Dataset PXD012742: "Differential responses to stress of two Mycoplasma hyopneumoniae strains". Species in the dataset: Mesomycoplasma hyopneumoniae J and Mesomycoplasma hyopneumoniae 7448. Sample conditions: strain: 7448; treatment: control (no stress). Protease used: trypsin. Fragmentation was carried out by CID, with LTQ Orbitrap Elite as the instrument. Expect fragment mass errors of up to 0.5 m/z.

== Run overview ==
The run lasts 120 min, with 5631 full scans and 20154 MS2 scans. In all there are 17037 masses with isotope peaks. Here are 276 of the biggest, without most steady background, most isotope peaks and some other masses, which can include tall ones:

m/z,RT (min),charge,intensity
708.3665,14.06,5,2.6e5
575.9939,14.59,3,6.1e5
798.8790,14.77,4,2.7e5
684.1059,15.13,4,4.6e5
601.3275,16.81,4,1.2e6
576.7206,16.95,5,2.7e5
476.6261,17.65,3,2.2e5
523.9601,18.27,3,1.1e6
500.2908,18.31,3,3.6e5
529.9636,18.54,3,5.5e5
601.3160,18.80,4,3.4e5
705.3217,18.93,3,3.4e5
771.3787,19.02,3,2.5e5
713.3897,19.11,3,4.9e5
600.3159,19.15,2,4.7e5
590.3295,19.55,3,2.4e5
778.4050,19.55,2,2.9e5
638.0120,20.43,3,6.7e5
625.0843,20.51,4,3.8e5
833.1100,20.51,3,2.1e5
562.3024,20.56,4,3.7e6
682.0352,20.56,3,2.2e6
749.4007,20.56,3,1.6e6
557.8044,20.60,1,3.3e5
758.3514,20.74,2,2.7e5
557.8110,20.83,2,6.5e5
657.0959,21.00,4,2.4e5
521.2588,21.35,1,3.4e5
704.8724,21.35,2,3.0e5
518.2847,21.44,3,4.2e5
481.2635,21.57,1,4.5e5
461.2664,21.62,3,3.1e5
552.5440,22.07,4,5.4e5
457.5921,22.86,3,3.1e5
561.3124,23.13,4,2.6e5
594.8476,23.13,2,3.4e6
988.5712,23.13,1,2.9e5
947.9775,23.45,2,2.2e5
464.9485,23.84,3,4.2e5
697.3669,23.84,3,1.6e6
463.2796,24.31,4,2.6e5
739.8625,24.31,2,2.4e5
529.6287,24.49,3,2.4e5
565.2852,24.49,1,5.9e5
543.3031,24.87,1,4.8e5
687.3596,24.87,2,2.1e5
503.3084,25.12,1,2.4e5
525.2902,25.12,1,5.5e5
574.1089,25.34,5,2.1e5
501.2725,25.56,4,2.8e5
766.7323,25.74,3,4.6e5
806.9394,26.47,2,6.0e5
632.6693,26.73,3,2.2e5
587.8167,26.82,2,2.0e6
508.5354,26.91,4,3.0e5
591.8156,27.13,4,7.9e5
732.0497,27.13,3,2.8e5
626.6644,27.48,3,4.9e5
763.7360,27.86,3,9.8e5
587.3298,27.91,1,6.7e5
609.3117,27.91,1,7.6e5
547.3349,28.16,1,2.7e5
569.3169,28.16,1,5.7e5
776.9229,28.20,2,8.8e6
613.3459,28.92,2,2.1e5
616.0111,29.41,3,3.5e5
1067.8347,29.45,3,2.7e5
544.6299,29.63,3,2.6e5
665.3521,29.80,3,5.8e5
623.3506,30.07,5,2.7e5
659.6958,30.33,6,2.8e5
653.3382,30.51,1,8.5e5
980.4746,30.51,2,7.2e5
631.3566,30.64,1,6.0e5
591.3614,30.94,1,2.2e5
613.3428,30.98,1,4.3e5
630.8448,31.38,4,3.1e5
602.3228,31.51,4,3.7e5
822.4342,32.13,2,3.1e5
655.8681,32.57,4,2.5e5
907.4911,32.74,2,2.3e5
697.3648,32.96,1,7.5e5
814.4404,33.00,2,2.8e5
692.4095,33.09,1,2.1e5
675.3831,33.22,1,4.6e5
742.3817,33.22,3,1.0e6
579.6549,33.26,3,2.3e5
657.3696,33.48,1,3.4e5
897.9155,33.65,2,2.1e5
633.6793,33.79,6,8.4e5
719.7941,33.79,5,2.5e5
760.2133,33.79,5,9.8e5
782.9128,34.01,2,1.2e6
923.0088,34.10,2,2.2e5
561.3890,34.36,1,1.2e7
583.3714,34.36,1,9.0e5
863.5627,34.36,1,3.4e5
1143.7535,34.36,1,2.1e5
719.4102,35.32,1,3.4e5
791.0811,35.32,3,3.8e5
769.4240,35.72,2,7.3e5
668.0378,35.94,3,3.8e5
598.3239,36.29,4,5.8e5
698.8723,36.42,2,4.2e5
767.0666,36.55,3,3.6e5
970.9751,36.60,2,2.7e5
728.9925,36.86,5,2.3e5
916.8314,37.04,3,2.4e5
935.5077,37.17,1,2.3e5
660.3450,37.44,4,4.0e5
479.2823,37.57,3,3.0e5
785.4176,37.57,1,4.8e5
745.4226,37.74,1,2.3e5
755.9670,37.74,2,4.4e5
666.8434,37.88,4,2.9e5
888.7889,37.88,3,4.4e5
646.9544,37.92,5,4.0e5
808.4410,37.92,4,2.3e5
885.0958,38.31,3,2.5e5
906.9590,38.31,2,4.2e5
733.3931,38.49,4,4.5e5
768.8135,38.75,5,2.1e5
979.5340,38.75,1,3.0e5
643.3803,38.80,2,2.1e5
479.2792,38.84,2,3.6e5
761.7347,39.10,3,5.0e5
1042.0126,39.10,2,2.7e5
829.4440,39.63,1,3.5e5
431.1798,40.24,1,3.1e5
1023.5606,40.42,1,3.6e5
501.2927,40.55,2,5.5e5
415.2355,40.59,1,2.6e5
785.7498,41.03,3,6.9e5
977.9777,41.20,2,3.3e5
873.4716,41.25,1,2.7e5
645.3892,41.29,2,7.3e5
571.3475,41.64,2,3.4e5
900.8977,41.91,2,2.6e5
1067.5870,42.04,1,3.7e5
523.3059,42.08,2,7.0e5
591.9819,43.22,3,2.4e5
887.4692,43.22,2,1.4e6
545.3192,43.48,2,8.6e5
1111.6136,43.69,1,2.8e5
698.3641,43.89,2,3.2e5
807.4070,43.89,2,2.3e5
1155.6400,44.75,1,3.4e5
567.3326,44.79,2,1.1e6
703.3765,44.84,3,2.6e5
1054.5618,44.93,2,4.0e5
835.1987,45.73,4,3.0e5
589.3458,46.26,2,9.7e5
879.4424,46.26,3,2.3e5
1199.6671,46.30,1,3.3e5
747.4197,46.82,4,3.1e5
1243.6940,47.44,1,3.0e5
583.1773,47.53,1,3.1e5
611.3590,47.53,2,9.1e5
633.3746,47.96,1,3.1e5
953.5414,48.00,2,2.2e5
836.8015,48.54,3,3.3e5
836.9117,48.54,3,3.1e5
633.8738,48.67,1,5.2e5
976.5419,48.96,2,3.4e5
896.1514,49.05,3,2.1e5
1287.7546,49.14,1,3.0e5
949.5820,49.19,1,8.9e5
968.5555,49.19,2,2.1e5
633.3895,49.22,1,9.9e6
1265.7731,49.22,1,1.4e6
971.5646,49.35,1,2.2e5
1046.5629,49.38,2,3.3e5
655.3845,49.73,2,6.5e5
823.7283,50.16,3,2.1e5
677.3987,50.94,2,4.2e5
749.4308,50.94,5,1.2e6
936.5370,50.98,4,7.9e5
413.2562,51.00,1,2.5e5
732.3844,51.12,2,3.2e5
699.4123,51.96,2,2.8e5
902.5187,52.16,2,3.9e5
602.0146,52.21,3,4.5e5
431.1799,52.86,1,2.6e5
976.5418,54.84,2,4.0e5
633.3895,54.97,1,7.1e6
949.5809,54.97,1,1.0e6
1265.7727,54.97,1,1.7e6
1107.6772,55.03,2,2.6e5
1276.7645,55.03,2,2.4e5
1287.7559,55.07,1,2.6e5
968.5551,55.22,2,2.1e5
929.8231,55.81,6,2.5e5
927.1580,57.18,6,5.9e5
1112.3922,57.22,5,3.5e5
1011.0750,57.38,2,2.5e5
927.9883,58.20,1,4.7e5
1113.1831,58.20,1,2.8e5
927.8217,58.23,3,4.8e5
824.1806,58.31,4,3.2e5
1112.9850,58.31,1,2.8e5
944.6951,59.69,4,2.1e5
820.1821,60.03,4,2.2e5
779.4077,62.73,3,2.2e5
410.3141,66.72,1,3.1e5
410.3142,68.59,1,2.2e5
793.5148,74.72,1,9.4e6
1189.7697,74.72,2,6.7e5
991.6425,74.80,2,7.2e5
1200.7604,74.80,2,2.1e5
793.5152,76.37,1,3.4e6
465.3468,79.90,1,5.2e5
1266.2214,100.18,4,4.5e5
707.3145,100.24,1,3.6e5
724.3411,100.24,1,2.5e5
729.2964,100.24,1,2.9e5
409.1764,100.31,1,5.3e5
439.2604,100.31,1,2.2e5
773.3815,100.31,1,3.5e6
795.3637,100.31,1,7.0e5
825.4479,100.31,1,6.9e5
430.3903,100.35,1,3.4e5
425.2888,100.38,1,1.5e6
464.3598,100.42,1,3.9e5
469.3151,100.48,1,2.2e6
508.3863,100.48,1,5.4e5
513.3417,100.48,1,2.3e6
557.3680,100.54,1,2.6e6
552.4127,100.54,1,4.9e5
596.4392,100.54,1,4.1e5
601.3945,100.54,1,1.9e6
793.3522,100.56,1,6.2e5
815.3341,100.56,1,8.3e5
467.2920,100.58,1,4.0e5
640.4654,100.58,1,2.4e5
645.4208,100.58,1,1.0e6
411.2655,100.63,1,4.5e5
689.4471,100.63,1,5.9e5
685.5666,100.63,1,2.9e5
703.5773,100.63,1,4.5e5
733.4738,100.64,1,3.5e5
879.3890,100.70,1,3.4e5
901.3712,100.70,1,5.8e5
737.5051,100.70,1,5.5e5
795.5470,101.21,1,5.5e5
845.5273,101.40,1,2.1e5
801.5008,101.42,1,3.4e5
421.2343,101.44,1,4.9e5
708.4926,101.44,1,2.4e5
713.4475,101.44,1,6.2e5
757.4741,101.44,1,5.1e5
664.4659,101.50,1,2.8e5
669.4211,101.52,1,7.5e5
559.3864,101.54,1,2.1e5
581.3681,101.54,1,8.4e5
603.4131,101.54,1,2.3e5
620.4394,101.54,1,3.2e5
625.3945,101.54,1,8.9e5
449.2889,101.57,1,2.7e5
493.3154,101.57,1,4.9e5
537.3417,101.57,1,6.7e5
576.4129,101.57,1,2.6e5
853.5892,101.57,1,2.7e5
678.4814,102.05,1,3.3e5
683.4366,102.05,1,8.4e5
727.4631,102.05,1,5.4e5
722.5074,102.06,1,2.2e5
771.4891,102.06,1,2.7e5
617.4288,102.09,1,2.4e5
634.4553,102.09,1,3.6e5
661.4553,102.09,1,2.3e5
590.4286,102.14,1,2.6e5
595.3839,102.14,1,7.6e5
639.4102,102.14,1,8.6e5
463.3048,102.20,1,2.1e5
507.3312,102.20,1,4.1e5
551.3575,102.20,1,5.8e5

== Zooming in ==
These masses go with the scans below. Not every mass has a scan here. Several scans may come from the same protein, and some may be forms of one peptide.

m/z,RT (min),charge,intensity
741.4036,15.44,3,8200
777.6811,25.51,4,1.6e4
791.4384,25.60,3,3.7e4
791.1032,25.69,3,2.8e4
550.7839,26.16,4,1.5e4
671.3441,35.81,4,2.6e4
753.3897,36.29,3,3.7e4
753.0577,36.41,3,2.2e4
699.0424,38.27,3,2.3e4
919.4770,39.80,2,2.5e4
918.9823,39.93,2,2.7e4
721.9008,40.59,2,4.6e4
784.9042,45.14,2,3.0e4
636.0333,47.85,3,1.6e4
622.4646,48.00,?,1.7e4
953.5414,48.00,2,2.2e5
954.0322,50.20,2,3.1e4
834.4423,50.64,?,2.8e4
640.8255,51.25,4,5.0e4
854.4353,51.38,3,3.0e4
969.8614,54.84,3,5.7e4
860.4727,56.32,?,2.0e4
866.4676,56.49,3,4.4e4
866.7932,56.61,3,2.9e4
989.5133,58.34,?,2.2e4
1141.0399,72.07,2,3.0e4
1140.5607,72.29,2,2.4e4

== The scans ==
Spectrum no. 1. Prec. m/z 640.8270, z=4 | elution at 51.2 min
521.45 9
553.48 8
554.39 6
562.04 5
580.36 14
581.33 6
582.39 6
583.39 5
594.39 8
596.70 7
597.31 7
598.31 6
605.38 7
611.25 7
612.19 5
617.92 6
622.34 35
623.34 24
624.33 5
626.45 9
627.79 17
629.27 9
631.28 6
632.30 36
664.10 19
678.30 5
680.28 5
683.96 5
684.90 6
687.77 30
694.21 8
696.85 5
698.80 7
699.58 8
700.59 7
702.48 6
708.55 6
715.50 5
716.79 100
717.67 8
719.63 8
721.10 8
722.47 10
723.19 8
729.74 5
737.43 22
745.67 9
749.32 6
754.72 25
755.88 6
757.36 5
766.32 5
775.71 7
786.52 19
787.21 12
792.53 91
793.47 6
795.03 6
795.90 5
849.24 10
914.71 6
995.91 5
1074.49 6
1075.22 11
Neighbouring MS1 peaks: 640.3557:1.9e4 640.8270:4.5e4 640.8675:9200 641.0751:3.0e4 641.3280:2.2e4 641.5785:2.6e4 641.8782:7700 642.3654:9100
ID: GQNLSAYEFLADIKSGFFPGDKR
ID confidence: fair
Protein: Protein P97-copy 1 (MHP7448_0198, Q4A8G7), if the peptide is right
Peak annotations:
* 626.45 = y11++
* 683.96 = y12++
* 687.77 = y18+++
* 716.79 = y19+++
* 754.72 = y20+++
* 792.53 = y21+++
* 719.63 = y13++ or y6

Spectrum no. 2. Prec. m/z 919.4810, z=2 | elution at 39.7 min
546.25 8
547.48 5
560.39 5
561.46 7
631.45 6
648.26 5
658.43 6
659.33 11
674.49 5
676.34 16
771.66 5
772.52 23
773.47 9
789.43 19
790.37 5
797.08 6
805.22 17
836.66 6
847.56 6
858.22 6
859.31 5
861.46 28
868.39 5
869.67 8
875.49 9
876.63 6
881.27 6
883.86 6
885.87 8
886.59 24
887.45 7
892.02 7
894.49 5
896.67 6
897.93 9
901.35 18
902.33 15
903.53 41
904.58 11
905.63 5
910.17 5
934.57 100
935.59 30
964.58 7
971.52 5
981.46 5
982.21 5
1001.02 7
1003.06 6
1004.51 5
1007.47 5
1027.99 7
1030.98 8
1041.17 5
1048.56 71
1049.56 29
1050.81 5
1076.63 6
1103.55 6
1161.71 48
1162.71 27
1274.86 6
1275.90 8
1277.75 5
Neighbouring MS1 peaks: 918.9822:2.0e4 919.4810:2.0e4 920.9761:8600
ID: LDYGNILNPYNTQLAK isolated at M+1
ID confidence: good
Protein: Protein P97-copy 1 (MHP7448_0198, Q4A8G7)
Peak annotations:
* 560.39 = y5
* 674.49 = y6
* 934.57 = y8
* 1048.56 = y9
* 1161.71 = y10
* 1274.86 = y11
* 805.22 = y14++
* 676.34 = b6
* 789.43 = b7
* 903.53 = b8
* 1277.75 = b11
* 546.25 = b5-NH3
* 658.43 = b6-H2O
* 659.33 = b6-NH3
* 772.52 = b7-NH3
* 875.49 = a8
* 773.47 = b7-NH3 M+1
* 790.37 = b7 M+1
* 904.58 = b8 M+1
* 935.59 = y8 M+1
* 1049.56 = y9 M+1
* 1162.71 = y10 M+1

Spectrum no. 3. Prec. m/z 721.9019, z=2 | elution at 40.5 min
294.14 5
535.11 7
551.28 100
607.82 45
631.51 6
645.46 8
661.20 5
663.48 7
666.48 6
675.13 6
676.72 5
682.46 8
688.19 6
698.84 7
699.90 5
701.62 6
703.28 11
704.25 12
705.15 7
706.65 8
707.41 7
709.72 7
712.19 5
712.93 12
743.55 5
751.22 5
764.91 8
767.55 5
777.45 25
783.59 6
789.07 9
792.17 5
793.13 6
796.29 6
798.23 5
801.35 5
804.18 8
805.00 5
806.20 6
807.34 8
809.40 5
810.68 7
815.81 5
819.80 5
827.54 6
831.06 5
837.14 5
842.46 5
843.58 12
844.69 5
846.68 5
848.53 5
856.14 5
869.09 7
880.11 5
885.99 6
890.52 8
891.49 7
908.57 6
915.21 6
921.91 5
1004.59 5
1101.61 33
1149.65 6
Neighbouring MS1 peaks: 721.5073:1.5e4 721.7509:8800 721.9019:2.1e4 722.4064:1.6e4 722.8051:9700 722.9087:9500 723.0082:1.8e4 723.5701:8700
ID: IDLPNINQQIFK
ID confidence: firm
Protein: Protein P97-copy 1 (MHP7448_0198, Q4A8G7)
Peak annotations:
* 294.14 = y2
* 663.48 = y5
* 777.45 = y6
* 890.52 = y7
* 1004.59 = y8
* 1101.61 = y9
* 551.28 = y9++
* 607.82 = y10++
* 666.48 = b6
* 908.57 = b8
* 1149.65 = b10
* 645.46 = y5-H2O
* 712.93 = prec-H2O++

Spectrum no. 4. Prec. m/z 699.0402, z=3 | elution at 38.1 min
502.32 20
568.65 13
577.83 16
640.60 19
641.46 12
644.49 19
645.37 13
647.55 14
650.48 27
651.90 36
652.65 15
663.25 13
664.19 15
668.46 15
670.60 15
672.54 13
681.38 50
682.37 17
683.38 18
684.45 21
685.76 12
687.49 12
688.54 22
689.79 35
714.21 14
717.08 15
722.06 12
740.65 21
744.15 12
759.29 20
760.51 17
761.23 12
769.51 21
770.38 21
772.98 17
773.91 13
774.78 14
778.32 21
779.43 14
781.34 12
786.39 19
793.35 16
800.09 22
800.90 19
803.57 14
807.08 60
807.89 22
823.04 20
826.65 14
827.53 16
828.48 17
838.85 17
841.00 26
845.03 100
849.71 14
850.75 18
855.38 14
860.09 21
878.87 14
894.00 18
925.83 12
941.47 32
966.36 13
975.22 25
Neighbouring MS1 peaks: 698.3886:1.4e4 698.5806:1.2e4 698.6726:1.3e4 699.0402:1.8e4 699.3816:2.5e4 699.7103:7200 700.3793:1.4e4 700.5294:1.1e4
ID: ELDKTVLNLQYQFQEVK
ID confidence: tentative
Protein: Protein P97-copy 1 (MHP7448_0198, Q4A8G7), if the peptide is right
Peak annotations:
* 778.32 = y6
* 941.47 = y7
* 577.83 = b10++
* 650.48 = y5 or b11-H2O++
* 779.43 = y6 M+1

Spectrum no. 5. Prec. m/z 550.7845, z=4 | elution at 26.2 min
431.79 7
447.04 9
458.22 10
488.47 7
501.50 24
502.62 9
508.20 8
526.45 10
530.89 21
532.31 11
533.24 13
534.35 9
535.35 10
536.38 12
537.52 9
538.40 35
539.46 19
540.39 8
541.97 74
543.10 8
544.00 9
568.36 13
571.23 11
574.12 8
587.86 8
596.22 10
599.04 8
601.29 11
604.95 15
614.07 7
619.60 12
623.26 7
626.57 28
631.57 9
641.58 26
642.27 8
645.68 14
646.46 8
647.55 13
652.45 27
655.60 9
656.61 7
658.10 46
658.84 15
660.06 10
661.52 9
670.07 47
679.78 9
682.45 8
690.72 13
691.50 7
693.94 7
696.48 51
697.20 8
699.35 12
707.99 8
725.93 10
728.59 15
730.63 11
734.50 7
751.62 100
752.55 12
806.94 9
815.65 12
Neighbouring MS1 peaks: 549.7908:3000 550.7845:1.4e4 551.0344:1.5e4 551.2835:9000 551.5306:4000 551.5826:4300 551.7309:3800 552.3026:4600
ID: LDDNLQYSFEAIKKGETTK
ID confidence: firm
Protein: Protein P97-copy 1 (MHP7448_0198, Q4A8G7)
Peak annotations:
* 535.35 = y5
* 488.47 = y9++
* 626.57 = y11++
* 670.07 = y12++
* 751.62 = y13++
* 815.65 = y14++
* 658.10 = y17+++
* 458.22 = b4
* 571.23 = b5
* 699.35 = b6
* 682.45 = b6-NH3
* 696.48 = y18+++ or b12-H2O++

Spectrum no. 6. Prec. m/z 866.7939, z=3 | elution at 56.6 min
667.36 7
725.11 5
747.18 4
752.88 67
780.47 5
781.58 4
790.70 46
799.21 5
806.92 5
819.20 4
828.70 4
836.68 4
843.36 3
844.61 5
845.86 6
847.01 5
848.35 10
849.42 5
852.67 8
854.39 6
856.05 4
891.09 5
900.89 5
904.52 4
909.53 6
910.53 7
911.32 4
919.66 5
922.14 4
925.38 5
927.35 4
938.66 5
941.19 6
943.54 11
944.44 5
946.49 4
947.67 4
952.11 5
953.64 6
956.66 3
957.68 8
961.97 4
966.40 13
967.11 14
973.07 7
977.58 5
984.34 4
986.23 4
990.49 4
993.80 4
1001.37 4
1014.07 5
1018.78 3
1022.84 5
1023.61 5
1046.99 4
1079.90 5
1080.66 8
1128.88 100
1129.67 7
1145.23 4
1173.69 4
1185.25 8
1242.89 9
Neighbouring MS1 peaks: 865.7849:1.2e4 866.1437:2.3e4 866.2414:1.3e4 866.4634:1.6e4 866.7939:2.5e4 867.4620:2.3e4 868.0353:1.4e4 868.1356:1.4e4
ID: IDLPNINQQ(+0.98)IFKTEYLPFFEK
ID confidence: tentative
Could also be: IDLPNINQ(+0.98)QIFKTEYLPFFEK, speculative; IDLPNIN(+0.98)QQIFKTEYLPFFEK, speculative
The peaks do not settle the modification site.
Protein: Protein P97-copy 1 (MHP7448_0198, Q4A8G7)
Peak annotations, assuming the first:
* 667.36 = y5
* 943.54 = y7
* 1173.69 = y9
* 967.11 = y15++
* 1128.88 = y18++
* 790.70 = y19+++
* 1242.89 = y20++
* 966.40 = b16++
* 944.44 = y7 M+1

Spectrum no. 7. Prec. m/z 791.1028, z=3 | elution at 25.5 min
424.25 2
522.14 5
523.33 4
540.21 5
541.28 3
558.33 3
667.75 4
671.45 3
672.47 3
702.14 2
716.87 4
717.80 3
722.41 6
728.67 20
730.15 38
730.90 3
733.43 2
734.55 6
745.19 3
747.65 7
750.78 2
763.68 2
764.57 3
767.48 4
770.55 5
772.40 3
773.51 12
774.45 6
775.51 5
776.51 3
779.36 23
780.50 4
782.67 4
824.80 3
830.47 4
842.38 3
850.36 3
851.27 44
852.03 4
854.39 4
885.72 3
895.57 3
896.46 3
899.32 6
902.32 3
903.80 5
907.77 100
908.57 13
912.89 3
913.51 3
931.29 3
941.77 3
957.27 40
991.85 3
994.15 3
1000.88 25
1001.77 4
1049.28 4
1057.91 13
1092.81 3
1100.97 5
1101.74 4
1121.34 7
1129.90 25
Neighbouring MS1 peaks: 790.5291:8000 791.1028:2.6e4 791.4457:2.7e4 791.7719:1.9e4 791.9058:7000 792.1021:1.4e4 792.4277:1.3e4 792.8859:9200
ID: LGSNSVLNQPQTTKEQVISSLK
ID confidence: tentative
Could also be: IGSNSVLNQPQTTKEQVISSLK, tentative
Mass alone cannot separate the I and L versions.
Protein: Protein P97-copy 1 (MHP7448_0198, Q4A8G7)
Peak annotations, assuming the first:
* 730.15 = y13++
* 851.27 = y15++
* 907.77 = y16++
* 957.27 = y17++
* 1000.88 = y18++
* 1057.91 = y19++
* 1129.90 = y21++
* 558.33 = b6
* 671.45 = b7
* 913.51 = b9
* 728.67 = y20-H2O+++

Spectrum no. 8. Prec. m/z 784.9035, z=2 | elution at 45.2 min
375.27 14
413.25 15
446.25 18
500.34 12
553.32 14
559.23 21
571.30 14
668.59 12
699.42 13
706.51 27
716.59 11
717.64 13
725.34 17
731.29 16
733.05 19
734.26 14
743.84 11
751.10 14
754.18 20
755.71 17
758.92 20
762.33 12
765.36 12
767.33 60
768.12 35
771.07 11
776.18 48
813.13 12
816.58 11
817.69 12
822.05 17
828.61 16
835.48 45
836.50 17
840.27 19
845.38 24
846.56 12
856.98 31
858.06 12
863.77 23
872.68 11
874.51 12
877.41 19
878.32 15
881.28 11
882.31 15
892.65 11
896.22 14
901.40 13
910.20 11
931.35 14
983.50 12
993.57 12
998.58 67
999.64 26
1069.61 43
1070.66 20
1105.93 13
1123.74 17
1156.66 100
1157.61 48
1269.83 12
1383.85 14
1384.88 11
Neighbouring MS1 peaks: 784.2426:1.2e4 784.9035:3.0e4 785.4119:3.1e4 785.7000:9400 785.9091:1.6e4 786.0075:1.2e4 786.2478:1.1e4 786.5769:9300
ID: GQNLSAYEFLADIK
ID confidence: firm
Protein: Protein P97-copy 1 (MHP7448_0198, Q4A8G7)
Peak annotations:
* 375.27 = y3
* 446.25 = y4
* 706.51 = y6
* 835.48 = y7
* 998.58 = y8
* 1069.61 = y9
* 1156.66 = y10
* 1269.83 = y11
* 1383.85 = y12
* 413.25 = b4
* 500.34 = b5
* 571.30 = b6
* 1123.74 = b10
* 553.32 = b6-H2O
* 845.38 = b8-H2O
* 993.57 = b9-NH3
* 776.18 = prec-H2O++
* 836.50 = y7 M+1
* 846.56 = b8-H2O M+1
* 999.64 = y8 M+1
* 1070.66 = y9 M+1
* 1157.61 = y10 M+1
* 1384.88 = y12 M+1

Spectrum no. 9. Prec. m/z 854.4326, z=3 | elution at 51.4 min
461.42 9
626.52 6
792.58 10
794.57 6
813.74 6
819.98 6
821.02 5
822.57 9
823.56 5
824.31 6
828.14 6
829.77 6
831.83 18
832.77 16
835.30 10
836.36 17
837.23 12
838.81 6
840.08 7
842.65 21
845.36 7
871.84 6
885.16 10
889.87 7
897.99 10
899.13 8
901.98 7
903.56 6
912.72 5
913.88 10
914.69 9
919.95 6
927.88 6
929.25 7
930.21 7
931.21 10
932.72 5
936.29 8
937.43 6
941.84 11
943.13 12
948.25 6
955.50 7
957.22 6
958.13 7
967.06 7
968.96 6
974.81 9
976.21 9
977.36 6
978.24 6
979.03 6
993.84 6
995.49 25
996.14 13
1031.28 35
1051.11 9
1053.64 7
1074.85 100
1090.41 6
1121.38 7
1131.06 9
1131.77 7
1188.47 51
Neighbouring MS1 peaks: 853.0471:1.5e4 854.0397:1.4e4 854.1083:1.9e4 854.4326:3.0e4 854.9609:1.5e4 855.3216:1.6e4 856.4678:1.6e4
ID: GQNLSAYEFLADIKSGFFPGDKR isolated at M+1
ID confidence: tentative
Could also be: GQN(+0.98)LSAYEFLADIKSGFFPGDKR, speculative
A deamidated peptide is hard to tell from a heavier isotope of the unmodified one.
Protein: Protein P97-copy 1 (MHP7448_0198, Q4A8G7), if the peptide is right
Peak annotations, assuming the first:
* 626.52 = y11++
* 913.88 = y16++
* 1031.28 = y18++
* 1074.85 = y19++
* 1131.06 = y20++
* 1188.47 = y21++
* 792.58 = y21+++
* 845.36 = b8-H2O
* 835.30 = y22+++ or a8

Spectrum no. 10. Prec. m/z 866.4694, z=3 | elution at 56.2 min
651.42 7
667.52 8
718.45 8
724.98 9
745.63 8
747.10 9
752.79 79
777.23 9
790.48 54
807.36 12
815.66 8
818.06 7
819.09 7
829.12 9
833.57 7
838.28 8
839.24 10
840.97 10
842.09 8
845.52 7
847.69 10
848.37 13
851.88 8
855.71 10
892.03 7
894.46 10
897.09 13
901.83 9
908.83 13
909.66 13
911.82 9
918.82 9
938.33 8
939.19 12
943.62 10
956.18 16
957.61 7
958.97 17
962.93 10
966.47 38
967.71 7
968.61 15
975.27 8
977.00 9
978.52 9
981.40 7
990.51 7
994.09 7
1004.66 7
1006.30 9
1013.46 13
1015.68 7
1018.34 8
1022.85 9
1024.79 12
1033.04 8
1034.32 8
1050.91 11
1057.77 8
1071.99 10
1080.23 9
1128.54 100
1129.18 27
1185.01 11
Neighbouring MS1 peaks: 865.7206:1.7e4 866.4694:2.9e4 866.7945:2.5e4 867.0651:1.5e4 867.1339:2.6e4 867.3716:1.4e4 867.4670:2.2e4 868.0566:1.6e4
ID: IDLPNINQQIFKTEYLPFFEK
ID confidence: firm
Protein: Protein P97-copy 1 (MHP7448_0198, Q4A8G7)
Peak annotations:
* 667.52 = y5
* 943.62 = y7
* 651.42 = y10++
* 724.98 = y11++
* 845.52 = y13++
* 1080.23 = y17++
* 1128.54 = y18++
* 752.79 = y18+++
* 790.48 = y19+++
* 909.66 = y14++ or b15++
* 966.47 = y15++ or b16++

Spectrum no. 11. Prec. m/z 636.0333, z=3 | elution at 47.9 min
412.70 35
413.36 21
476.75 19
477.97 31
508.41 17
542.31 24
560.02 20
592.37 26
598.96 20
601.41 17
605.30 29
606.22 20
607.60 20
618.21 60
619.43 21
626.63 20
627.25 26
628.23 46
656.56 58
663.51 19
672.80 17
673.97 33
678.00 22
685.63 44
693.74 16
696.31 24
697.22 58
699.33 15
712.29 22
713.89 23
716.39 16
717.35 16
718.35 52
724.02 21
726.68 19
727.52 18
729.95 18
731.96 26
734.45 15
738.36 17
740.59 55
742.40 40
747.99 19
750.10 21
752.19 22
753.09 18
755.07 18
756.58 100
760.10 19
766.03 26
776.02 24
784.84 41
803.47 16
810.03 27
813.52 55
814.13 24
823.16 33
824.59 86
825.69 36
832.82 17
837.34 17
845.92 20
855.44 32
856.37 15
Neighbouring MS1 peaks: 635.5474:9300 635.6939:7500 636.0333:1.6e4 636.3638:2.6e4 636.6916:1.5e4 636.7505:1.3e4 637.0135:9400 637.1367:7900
ID: EILASPDEVQPVINILR
ID confidence: firm
Protein: Protein P97-copy 1 (MHP7448_0198, Q4A8G7)
Peak annotations:
* 628.23 = y5
* 824.59 = y7
* 697.22 = y12++
* 740.59 = y13++
* 776.02 = y14++
* 832.82 = y15++
* 855.44 = b8
* 477.97 = b9++
* 810.03 = b15++
* 825.69 = y7 M+1
* 856.37 = b8 M+1

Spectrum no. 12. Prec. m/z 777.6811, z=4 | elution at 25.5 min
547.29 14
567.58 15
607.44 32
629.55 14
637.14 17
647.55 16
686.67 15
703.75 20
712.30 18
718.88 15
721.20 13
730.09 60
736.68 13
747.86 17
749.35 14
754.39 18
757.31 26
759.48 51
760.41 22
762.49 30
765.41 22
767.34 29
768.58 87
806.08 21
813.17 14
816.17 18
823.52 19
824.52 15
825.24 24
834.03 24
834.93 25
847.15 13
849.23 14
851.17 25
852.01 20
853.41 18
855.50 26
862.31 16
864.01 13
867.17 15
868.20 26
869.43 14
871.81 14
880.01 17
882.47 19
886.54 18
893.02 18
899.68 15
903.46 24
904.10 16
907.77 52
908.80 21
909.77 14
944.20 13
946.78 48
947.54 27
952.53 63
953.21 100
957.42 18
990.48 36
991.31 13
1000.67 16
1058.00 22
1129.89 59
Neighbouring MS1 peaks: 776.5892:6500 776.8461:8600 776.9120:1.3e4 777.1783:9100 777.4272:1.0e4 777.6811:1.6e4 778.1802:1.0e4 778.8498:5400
ID: HLEQVKLGSNSVLNQPQTTKEQ(+0.98)VISSLK isolated at M+1
ID confidence: tentative
Could also be: HLEQ(+0.98)VKLGSNSVLNQPQTTKEQVISSLK isolated at M+1, speculative
Protein: Protein P97-copy 1 (MHP7448_0198, Q4A8G7), if the peptide is right
Peak annotations, assuming the first:
* 547.29 = y5
* 907.77 = y16++
* 1058.00 = y19++
* 1129.89 = y21++
* 953.21 = y26+++
* 607.44 = b5

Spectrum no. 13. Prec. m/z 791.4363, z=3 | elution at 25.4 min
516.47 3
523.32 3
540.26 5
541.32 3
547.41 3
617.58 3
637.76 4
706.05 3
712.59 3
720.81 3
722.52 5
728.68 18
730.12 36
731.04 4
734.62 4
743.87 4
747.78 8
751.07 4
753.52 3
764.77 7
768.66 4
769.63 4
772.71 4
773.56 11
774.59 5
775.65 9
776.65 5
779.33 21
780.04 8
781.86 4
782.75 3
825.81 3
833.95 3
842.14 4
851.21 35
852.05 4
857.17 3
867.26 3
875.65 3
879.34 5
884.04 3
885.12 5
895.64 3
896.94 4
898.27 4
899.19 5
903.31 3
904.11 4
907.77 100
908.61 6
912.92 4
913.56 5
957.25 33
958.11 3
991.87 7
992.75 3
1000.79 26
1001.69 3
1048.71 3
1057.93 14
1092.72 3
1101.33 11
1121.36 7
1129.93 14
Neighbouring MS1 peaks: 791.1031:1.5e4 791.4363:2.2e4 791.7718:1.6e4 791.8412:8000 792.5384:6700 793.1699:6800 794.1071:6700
ID: LGSNSVLNQPQTTKEQVISSLK isolated at M+1
ID confidence: tentative
Could also be: IGSNSVLNQPQTTKEQVISSLK isolated at M+1, tentative
Mass alone cannot separate the I and L versions.
Protein: Protein P97-copy 1 (MHP7448_0198, Q4A8G7)
Peak annotations, assuming the first:
* 547.41 = y5
* 730.12 = y13++
* 851.21 = y15++
* 907.77 = y16++
* 957.25 = y17++
* 1000.79 = y18++
* 1057.93 = y19++
* 1101.33 = y20++
* 1129.93 = y21++
* 913.56 = b9

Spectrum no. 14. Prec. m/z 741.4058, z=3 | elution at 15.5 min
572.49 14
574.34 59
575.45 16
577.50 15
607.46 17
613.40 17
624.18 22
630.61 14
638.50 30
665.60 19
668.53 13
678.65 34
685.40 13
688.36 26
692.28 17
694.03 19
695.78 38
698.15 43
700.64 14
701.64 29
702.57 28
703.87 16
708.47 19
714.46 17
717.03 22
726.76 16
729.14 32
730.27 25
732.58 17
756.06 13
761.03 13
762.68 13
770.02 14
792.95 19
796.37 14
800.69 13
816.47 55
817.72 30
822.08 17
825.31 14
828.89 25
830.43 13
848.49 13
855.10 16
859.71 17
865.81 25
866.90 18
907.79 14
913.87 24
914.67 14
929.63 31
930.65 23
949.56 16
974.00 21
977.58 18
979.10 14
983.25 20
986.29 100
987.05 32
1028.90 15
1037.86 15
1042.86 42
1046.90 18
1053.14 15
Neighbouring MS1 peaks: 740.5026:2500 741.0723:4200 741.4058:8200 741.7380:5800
ID: HLEQVKLGSN(+0.98)SVLNQPQTTK
ID confidence: speculative
Could also be: HLEQVKLGSNSVLNQPQTTK isolated at M+1, speculative; HLEQVKIGSNSVLNQPQTTK isolated at M+1, speculative
Protein: Protein P97-copy 1 (MHP7448_0198, Q4A8G7)
Peak annotations, assuming the first:
* 574.34 = y5
* 816.47 = y7
* 929.63 = y8
* 607.46 = b5
* 848.49 = b7
* 761.03 = b14++
* 575.45 = y5 M+1
* 930.65 = y8 M+1

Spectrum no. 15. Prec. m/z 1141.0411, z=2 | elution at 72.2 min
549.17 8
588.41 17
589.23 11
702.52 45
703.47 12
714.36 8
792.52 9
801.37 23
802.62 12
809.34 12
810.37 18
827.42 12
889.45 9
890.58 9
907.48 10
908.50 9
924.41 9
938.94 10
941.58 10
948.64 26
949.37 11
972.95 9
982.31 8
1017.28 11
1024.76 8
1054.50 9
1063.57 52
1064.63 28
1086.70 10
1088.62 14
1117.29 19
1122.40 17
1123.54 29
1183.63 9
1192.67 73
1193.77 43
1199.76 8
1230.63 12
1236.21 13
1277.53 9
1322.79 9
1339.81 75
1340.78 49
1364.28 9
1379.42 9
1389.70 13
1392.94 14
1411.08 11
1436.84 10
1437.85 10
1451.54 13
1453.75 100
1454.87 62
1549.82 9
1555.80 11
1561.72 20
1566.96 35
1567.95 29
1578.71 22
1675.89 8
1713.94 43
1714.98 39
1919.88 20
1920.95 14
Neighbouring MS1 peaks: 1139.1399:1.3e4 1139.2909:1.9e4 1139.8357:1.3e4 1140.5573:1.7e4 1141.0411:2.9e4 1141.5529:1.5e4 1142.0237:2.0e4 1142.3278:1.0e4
ID: DNSSYFLNFEDFVNNLTLK isolated at M+1
ID confidence: good
Protein: Protein P97-copy 1 (MHP7448_0198, Q4A8G7)
Peak annotations:
* 588.41 = y5
* 702.52 = y6
* 948.64 = y8
* 1063.57 = y9
* 1192.67 = y10
* 1339.81 = y11
* 1453.75 = y12
* 1566.96 = y13
* 1713.94 = y14
* 938.94 = y15++
* 714.36 = b6
* 827.42 = b7
* 941.58 = b8
* 1088.62 = b9
* 1578.71 = b13
* 1919.88 = b16
* 1549.82 = y13-NH3
* 549.17 = b5-H2O
* 809.34 = b7-H2O
* 810.37 = b7-NH3
* 924.41 = b8-NH3
* 1561.72 = b13-NH3
* 703.47 = y6 M+1
* 1064.63 = y9 M+1
* 1193.77 = y10 M+1
* 1340.78 = y11 M+1
* 1454.87 = y12 M+1
* 1567.95 = y13 M+1
* 1714.98 = y14 M+1
* 1920.95 = b16 M+1

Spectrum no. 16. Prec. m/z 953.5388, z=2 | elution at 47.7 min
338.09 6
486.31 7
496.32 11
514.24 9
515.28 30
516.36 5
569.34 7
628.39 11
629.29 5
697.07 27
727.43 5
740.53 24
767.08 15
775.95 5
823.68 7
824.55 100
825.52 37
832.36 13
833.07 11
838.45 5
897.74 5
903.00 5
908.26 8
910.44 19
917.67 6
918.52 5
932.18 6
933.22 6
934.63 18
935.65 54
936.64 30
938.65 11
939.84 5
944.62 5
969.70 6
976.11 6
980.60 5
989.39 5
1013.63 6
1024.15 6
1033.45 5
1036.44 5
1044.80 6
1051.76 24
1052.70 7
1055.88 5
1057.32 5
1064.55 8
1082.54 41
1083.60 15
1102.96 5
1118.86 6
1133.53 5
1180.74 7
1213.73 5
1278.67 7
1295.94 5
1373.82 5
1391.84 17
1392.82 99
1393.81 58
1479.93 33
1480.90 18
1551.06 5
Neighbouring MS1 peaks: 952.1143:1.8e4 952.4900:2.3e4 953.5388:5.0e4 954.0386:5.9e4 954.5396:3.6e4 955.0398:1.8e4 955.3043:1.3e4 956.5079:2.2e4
The same neutral mass as scan 11, in a different charge state and at about the same time. Shared peaks include scan 11's y5, y7, y12++, y13++, y14++ and y15++.
ID: EILASPDEVQPVINILR
ID confidence: firm
Protein: Protein P97-copy 1 (MHP7448_0198, Q4A8G7)
Peak annotations:
* 515.28 = y4
* 628.39 = y5
* 727.43 = y6
* 824.55 = y7
* 1051.76 = y9
* 1180.74 = y10
* 1295.94 = y11
* 1392.82 = y12
* 697.07 = y12++
* 1479.93 = y13
* 740.53 = y13++
* 1551.06 = y14
* 775.95 = y14++
* 832.36 = y15++
* 514.24 = b5
* 1082.54 = b10
* 1391.84 = b13
* 934.63 = y8-H2O
* 935.65 = y8-NH3
* 767.08 = y14-H2O++
* 338.09 = b3-H2O
* 496.32 = b5-H2O
* 1064.55 = b10-H2O
* 1373.82 = b13-H2O
* 486.31 = a5
* 944.62 = prec-H2O++
* 516.36 = y4 M+1
* 629.29 = y5 M+1
* 825.52 = y7 M+1
* 936.64 = y8-NH3 M+1
* 1052.70 = y9 M+1
* 1083.60 = b10 M+1
* 1393.81 = y12 M+1
* 1480.90 = y13 M+1

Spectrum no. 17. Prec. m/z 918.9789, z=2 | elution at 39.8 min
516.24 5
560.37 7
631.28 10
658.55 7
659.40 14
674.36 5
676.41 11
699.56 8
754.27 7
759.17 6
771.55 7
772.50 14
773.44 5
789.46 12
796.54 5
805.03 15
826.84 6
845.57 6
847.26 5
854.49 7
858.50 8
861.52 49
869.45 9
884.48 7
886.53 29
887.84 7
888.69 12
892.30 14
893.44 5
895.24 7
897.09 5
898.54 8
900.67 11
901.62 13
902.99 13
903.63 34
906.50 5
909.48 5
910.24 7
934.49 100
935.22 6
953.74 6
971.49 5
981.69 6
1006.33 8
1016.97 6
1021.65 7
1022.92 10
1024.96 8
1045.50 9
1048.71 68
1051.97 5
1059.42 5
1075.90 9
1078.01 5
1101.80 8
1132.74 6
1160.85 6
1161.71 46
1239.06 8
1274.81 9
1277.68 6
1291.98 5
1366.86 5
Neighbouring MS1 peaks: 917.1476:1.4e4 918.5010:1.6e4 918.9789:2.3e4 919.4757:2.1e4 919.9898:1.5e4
ID: LDYGNILNPYNTQLAK
ID confidence: good
Protein: Protein P97-copy 1 (MHP7448_0198, Q4A8G7)
Peak annotations:
* 560.37 = y5
* 674.36 = y6
* 934.49 = y8
* 1048.71 = y9
* 1161.71 = y10
* 1274.81 = y11
* 805.03 = y14++
* 676.41 = b6
* 789.46 = b7
* 903.63 = b8
* 1277.68 = b11
* 659.40 = b6-NH3
* 771.55 = b7-H2O
* 772.50 = b7-NH3
* 886.53 = b8-NH3
* 773.44 = b7-NH3 M+1

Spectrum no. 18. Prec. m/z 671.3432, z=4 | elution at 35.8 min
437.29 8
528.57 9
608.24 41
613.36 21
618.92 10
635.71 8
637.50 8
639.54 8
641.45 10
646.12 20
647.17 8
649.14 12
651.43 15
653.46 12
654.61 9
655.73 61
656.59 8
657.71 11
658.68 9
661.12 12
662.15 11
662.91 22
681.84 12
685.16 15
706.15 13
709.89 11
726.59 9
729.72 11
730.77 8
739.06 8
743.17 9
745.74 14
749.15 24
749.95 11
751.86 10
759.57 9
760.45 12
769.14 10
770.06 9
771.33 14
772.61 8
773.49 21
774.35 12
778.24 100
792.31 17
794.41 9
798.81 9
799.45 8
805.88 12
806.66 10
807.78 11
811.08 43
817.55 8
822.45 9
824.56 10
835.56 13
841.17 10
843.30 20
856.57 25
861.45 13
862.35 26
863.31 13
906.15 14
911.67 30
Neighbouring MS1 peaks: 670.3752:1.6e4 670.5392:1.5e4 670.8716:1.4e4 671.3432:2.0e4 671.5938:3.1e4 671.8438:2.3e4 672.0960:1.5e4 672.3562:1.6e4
ID: FNDRLNTPNLEYSLDAASASLDKK
ID confidence: good
Protein: Protein P97-copy 1 (MHP7448_0198, Q4A8G7)
Peak annotations:
* 805.88 = y15++
* 911.67 = y17++
* 608.24 = y17+++
* 760.45 = b6
* 861.45 = b7

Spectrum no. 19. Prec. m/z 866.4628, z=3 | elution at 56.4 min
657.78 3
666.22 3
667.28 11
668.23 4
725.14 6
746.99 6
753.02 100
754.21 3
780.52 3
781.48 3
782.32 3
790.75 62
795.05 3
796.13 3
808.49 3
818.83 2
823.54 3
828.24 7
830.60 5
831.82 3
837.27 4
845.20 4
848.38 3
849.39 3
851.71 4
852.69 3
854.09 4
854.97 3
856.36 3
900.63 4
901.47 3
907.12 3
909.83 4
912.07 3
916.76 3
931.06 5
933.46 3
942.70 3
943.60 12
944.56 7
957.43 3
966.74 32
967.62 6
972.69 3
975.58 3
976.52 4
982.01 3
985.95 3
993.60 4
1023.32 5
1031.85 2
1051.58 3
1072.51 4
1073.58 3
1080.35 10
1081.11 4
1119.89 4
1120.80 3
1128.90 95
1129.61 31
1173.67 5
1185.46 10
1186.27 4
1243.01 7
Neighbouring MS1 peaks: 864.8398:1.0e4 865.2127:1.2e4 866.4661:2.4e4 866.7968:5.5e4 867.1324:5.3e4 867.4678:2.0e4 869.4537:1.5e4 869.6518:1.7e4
Same precursor as scan 10 and at about the same time. The peaks in common include that scan's y5, y7, y17++, y18++, y18+++ and y19+++.
ID: IDLPNINQQIFKTEYLPFFEK
ID confidence: firm
Protein: Protein P97-copy 1 (MHP7448_0198, Q4A8G7)
Peak annotations:
* 667.28 = y5
* 943.60 = y7
* 1072.51 = y8
* 1173.67 = y9
* 966.74 = y15++
* 1080.35 = y17++
* 1128.90 = y18++
* 753.02 = y18+++
* 1185.46 = y19++
* 790.75 = y19+++
* 668.23 = y5 M+1
* 944.56 = y7 M+1
* 1073.58 = y8 M+1

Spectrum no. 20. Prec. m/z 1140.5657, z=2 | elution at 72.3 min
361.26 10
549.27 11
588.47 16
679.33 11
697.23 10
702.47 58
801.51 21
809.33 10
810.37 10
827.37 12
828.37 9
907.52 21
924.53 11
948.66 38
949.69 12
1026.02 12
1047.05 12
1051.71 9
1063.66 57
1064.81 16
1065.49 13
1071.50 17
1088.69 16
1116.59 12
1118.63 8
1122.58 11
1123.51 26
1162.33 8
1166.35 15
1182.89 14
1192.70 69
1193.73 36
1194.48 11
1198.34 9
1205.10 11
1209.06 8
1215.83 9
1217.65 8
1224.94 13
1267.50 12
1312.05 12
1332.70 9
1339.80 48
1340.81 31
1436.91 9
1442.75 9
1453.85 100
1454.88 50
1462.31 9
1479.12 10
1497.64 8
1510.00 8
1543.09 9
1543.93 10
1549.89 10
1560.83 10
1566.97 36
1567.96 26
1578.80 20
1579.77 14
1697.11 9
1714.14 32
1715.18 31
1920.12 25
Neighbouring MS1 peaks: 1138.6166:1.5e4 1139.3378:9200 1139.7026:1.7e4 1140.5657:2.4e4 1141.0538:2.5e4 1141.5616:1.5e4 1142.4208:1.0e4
ID: DNSSYFLNFEDFVNNLTLK
ID confidence: good
Protein: Protein P97-copy 1 (MHP7448_0198, Q4A8G7)
Peak annotations:
* 361.26 = y3
* 588.47 = y5
* 702.47 = y6
* 801.51 = y7
* 948.66 = y8
* 1063.66 = y9
* 1192.70 = y10
* 1339.80 = y11
* 1453.85 = y12
* 1566.97 = y13
* 1714.14 = y14
* 1026.02 = y17++
* 827.37 = b7
* 1088.69 = b9
* 1217.65 = b10
* 1332.70 = b11
* 1578.80 = b13
* 1549.89 = y13-NH3
* 549.27 = b5-H2O
* 697.23 = b6-NH3
* 924.53 = b8-NH3
* 1071.50 = b9-NH3
* 1560.83 = b13-H2O
* 949.69 = y8 M+1
* 1064.81 = y9 M+1
* 1193.73 = y10 M+1
* 1340.81 = y11 M+1
* 1454.88 = y12 M+1
* 1567.96 = y13 M+1
* 1579.77 = b13 M+1
* 1715.18 = y14 M+1

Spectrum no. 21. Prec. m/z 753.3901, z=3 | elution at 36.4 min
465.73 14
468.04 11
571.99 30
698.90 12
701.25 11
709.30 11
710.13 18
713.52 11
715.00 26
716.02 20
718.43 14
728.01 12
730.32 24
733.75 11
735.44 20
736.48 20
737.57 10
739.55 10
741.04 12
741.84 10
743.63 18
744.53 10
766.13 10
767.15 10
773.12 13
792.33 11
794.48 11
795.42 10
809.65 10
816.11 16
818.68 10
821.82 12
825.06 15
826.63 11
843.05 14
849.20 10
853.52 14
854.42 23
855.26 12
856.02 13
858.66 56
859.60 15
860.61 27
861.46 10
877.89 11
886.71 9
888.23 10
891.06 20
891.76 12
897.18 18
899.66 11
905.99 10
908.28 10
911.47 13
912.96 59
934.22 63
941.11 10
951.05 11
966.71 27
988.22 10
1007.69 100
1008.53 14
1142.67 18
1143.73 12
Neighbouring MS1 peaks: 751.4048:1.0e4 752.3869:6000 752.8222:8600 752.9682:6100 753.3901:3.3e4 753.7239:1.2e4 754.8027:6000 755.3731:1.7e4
ID: DKFFADDLYPDTKDNILVK isolated at M+1
ID confidence: firm
Protein: Protein P97-copy 1 (MHP7448_0198, Q4A8G7)
Peak annotations:
* 1142.67 = y10
* 571.99 = y10++
* 710.13 = y12++
* 825.06 = y14++
* 860.61 = y15++
* 934.22 = y16++
* 1007.69 = y17++
* 715.00 = b12++ or y18+++
* 1143.73 = y10 M+1

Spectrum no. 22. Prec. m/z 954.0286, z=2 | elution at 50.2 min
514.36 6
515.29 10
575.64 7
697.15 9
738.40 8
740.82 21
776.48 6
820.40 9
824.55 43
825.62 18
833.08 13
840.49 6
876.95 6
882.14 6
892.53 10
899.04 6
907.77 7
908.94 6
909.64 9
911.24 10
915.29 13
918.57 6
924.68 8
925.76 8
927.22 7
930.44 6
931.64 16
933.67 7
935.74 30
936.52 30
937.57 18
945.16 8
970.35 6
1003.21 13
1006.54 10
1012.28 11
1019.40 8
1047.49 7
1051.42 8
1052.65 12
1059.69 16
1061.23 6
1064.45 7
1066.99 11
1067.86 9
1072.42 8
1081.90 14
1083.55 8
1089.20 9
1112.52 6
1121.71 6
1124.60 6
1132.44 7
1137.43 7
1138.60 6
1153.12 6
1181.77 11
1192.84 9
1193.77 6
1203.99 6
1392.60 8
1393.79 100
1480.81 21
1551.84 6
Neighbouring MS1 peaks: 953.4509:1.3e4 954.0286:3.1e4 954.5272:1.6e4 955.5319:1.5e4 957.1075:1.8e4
Relative to scan 11, the neutral mass is about 0.96 Da heavier. Recurring here: scan 11's y7, y13++, y14++ and y15++.
ID: EILASPDEVQ(+0.98)PVINILR
ID confidence: firm
Protein: Protein P97-copy 1 (MHP7448_0198, Q4A8G7)
Peak annotations:
* 515.29 = y4
* 824.55 = y7
* 1052.65 = y9
* 1181.77 = y10
* 1393.79 = y12
* 1480.81 = y13
* 740.82 = y13++
* 1551.84 = y14
* 776.48 = y14++
* 833.08 = y15++
* 514.36 = b5
* 1083.55 = b10
* 1392.60 = b13
* 936.52 = b9-H2O or y8-NH3
* 945.16 = prec-H2O++
* 825.62 = y7 M+1

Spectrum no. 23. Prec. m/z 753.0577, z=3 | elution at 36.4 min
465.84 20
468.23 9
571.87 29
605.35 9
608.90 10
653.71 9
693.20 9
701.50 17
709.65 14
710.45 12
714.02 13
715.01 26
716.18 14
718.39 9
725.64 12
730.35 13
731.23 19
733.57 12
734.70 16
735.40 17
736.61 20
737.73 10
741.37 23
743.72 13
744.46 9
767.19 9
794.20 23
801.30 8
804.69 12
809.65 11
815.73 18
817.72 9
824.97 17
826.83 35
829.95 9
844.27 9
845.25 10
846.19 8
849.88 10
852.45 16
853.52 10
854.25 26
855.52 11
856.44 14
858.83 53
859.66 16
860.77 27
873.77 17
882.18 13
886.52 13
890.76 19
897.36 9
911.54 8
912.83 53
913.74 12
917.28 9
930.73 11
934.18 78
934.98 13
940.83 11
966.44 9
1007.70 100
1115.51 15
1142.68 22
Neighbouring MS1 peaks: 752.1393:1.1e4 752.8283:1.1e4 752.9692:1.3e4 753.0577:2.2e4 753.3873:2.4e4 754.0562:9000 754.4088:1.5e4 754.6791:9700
ID: DKFFADDLYPDTKDNILVK
ID confidence: firm
Protein: Protein P97-copy 1 (MHP7448_0198, Q4A8G7)
Peak annotations:
* 701.50 = y6
* 930.73 = y8
* 1142.68 = y10
* 571.87 = y10++
* 653.71 = y11++
* 824.97 = y14++
* 860.77 = y15++
* 934.18 = y16++
* 1007.70 = y17++
* 1115.51 = b9
* 715.01 = b12++ or y18+++

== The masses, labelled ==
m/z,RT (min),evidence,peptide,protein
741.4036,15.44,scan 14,HLEQVKLGSN(+0.98)SVLNQPQTTK (I or L uncertain),Protein P97-copy 1 (Q4A8G7)
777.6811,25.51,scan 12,HLEQVKLGSNSVLNQPQTTKEQ(+0.98)VISSLK isolated at M+1 (uncertain),"Protein P97-copy 1 (Q4A8G7), if the peptide is right"
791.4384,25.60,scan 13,LGSNSVLNQPQTTKEQVISSLK isolated at M+1 (I or L uncertain),Protein P97-copy 1 (Q4A8G7)
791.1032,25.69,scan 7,LGSNSVLNQPQTTKEQVISSLK (I or L uncertain),Protein P97-copy 1 (Q4A8G7)
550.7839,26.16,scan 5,LDDNLQYSFEAIKKGETTK,Protein P97-copy 1 (Q4A8G7)
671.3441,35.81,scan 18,FNDRLNTPNLEYSLDAASASLDKK,Protein P97-copy 1 (Q4A8G7)
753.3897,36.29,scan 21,DKFFADDLYPDTKDNILVK isolated at M+1,Protein P97-copy 1 (Q4A8G7)
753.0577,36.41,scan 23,DKFFADDLYPDTKDNILVK,Protein P97-copy 1 (Q4A8G7)
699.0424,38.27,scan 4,ELDKTVLNLQYQFQEVK (only a guess),"Protein P97-copy 1 (Q4A8G7), if the peptide is right"
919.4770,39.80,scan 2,LDYGNILNPYNTQLAK isolated at M+1,Protein P97-copy 1 (Q4A8G7)
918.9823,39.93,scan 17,LDYGNILNPYNTQLAK,Protein P97-copy 1 (Q4A8G7)
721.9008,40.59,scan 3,IDLPNINQQIFK,Protein P97-copy 1 (Q4A8G7)
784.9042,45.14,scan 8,GQNLSAYEFLADIK,Protein P97-copy 1 (Q4A8G7)
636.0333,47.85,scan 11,EILASPDEVQPVINILR,Protein P97-copy 1 (Q4A8G7)
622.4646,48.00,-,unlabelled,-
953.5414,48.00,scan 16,EILASPDEVQPVINILR,Protein P97-copy 1 (Q4A8G7)
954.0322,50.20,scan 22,EILASPDEVQ(+0.98)PVINILR,Protein P97-copy 1 (Q4A8G7)
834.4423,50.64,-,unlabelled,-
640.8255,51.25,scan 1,GQNLSAYEFLADIKSGFFPGDKR (uncertain),"Protein P97-copy 1 (Q4A8G7), if the peptide is right"
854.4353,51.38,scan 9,GQNLSAYEFLADIKSGFFPGDKR isolated at M+1 (only a guess),"Protein P97-copy 1 (Q4A8G7), if the peptide is right"
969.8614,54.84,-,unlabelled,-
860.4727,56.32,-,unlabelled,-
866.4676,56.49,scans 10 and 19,IDLPNINQQIFKTEYLPFFEK,Protein P97-copy 1 (Q4A8G7)
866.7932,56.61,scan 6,IDLPNINQQ(+0.98)IFKTEYLPFFEK (site uncertain),Protein P97-copy 1 (Q4A8G7)
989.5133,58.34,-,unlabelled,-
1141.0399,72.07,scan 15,DNSSYFLNFEDFVNNLTLK isolated at M+1,Protein P97-copy 1 (Q4A8G7)
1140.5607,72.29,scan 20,DNSSYFLNFEDFVNNLTLK,Protein P97-copy 1 (Q4A8G7)

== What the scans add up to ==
- Scans 2, 3, 5, 6, 7, 8, 10, 11, 13, 14, 15, 16, 17, 18, 19, 20, 21, 22 and 23: 11 peptides of Protein P97-copy 1 (MHP7448_0198, Q4A8G7). These scans cover residues 295-311, 316-334, 345-358, 395-418, 433-451, 466-486, 494-509, 564-591 and 769-787 of its 1089 residues. Scans 1, 4, 9 and 12 may belong here too.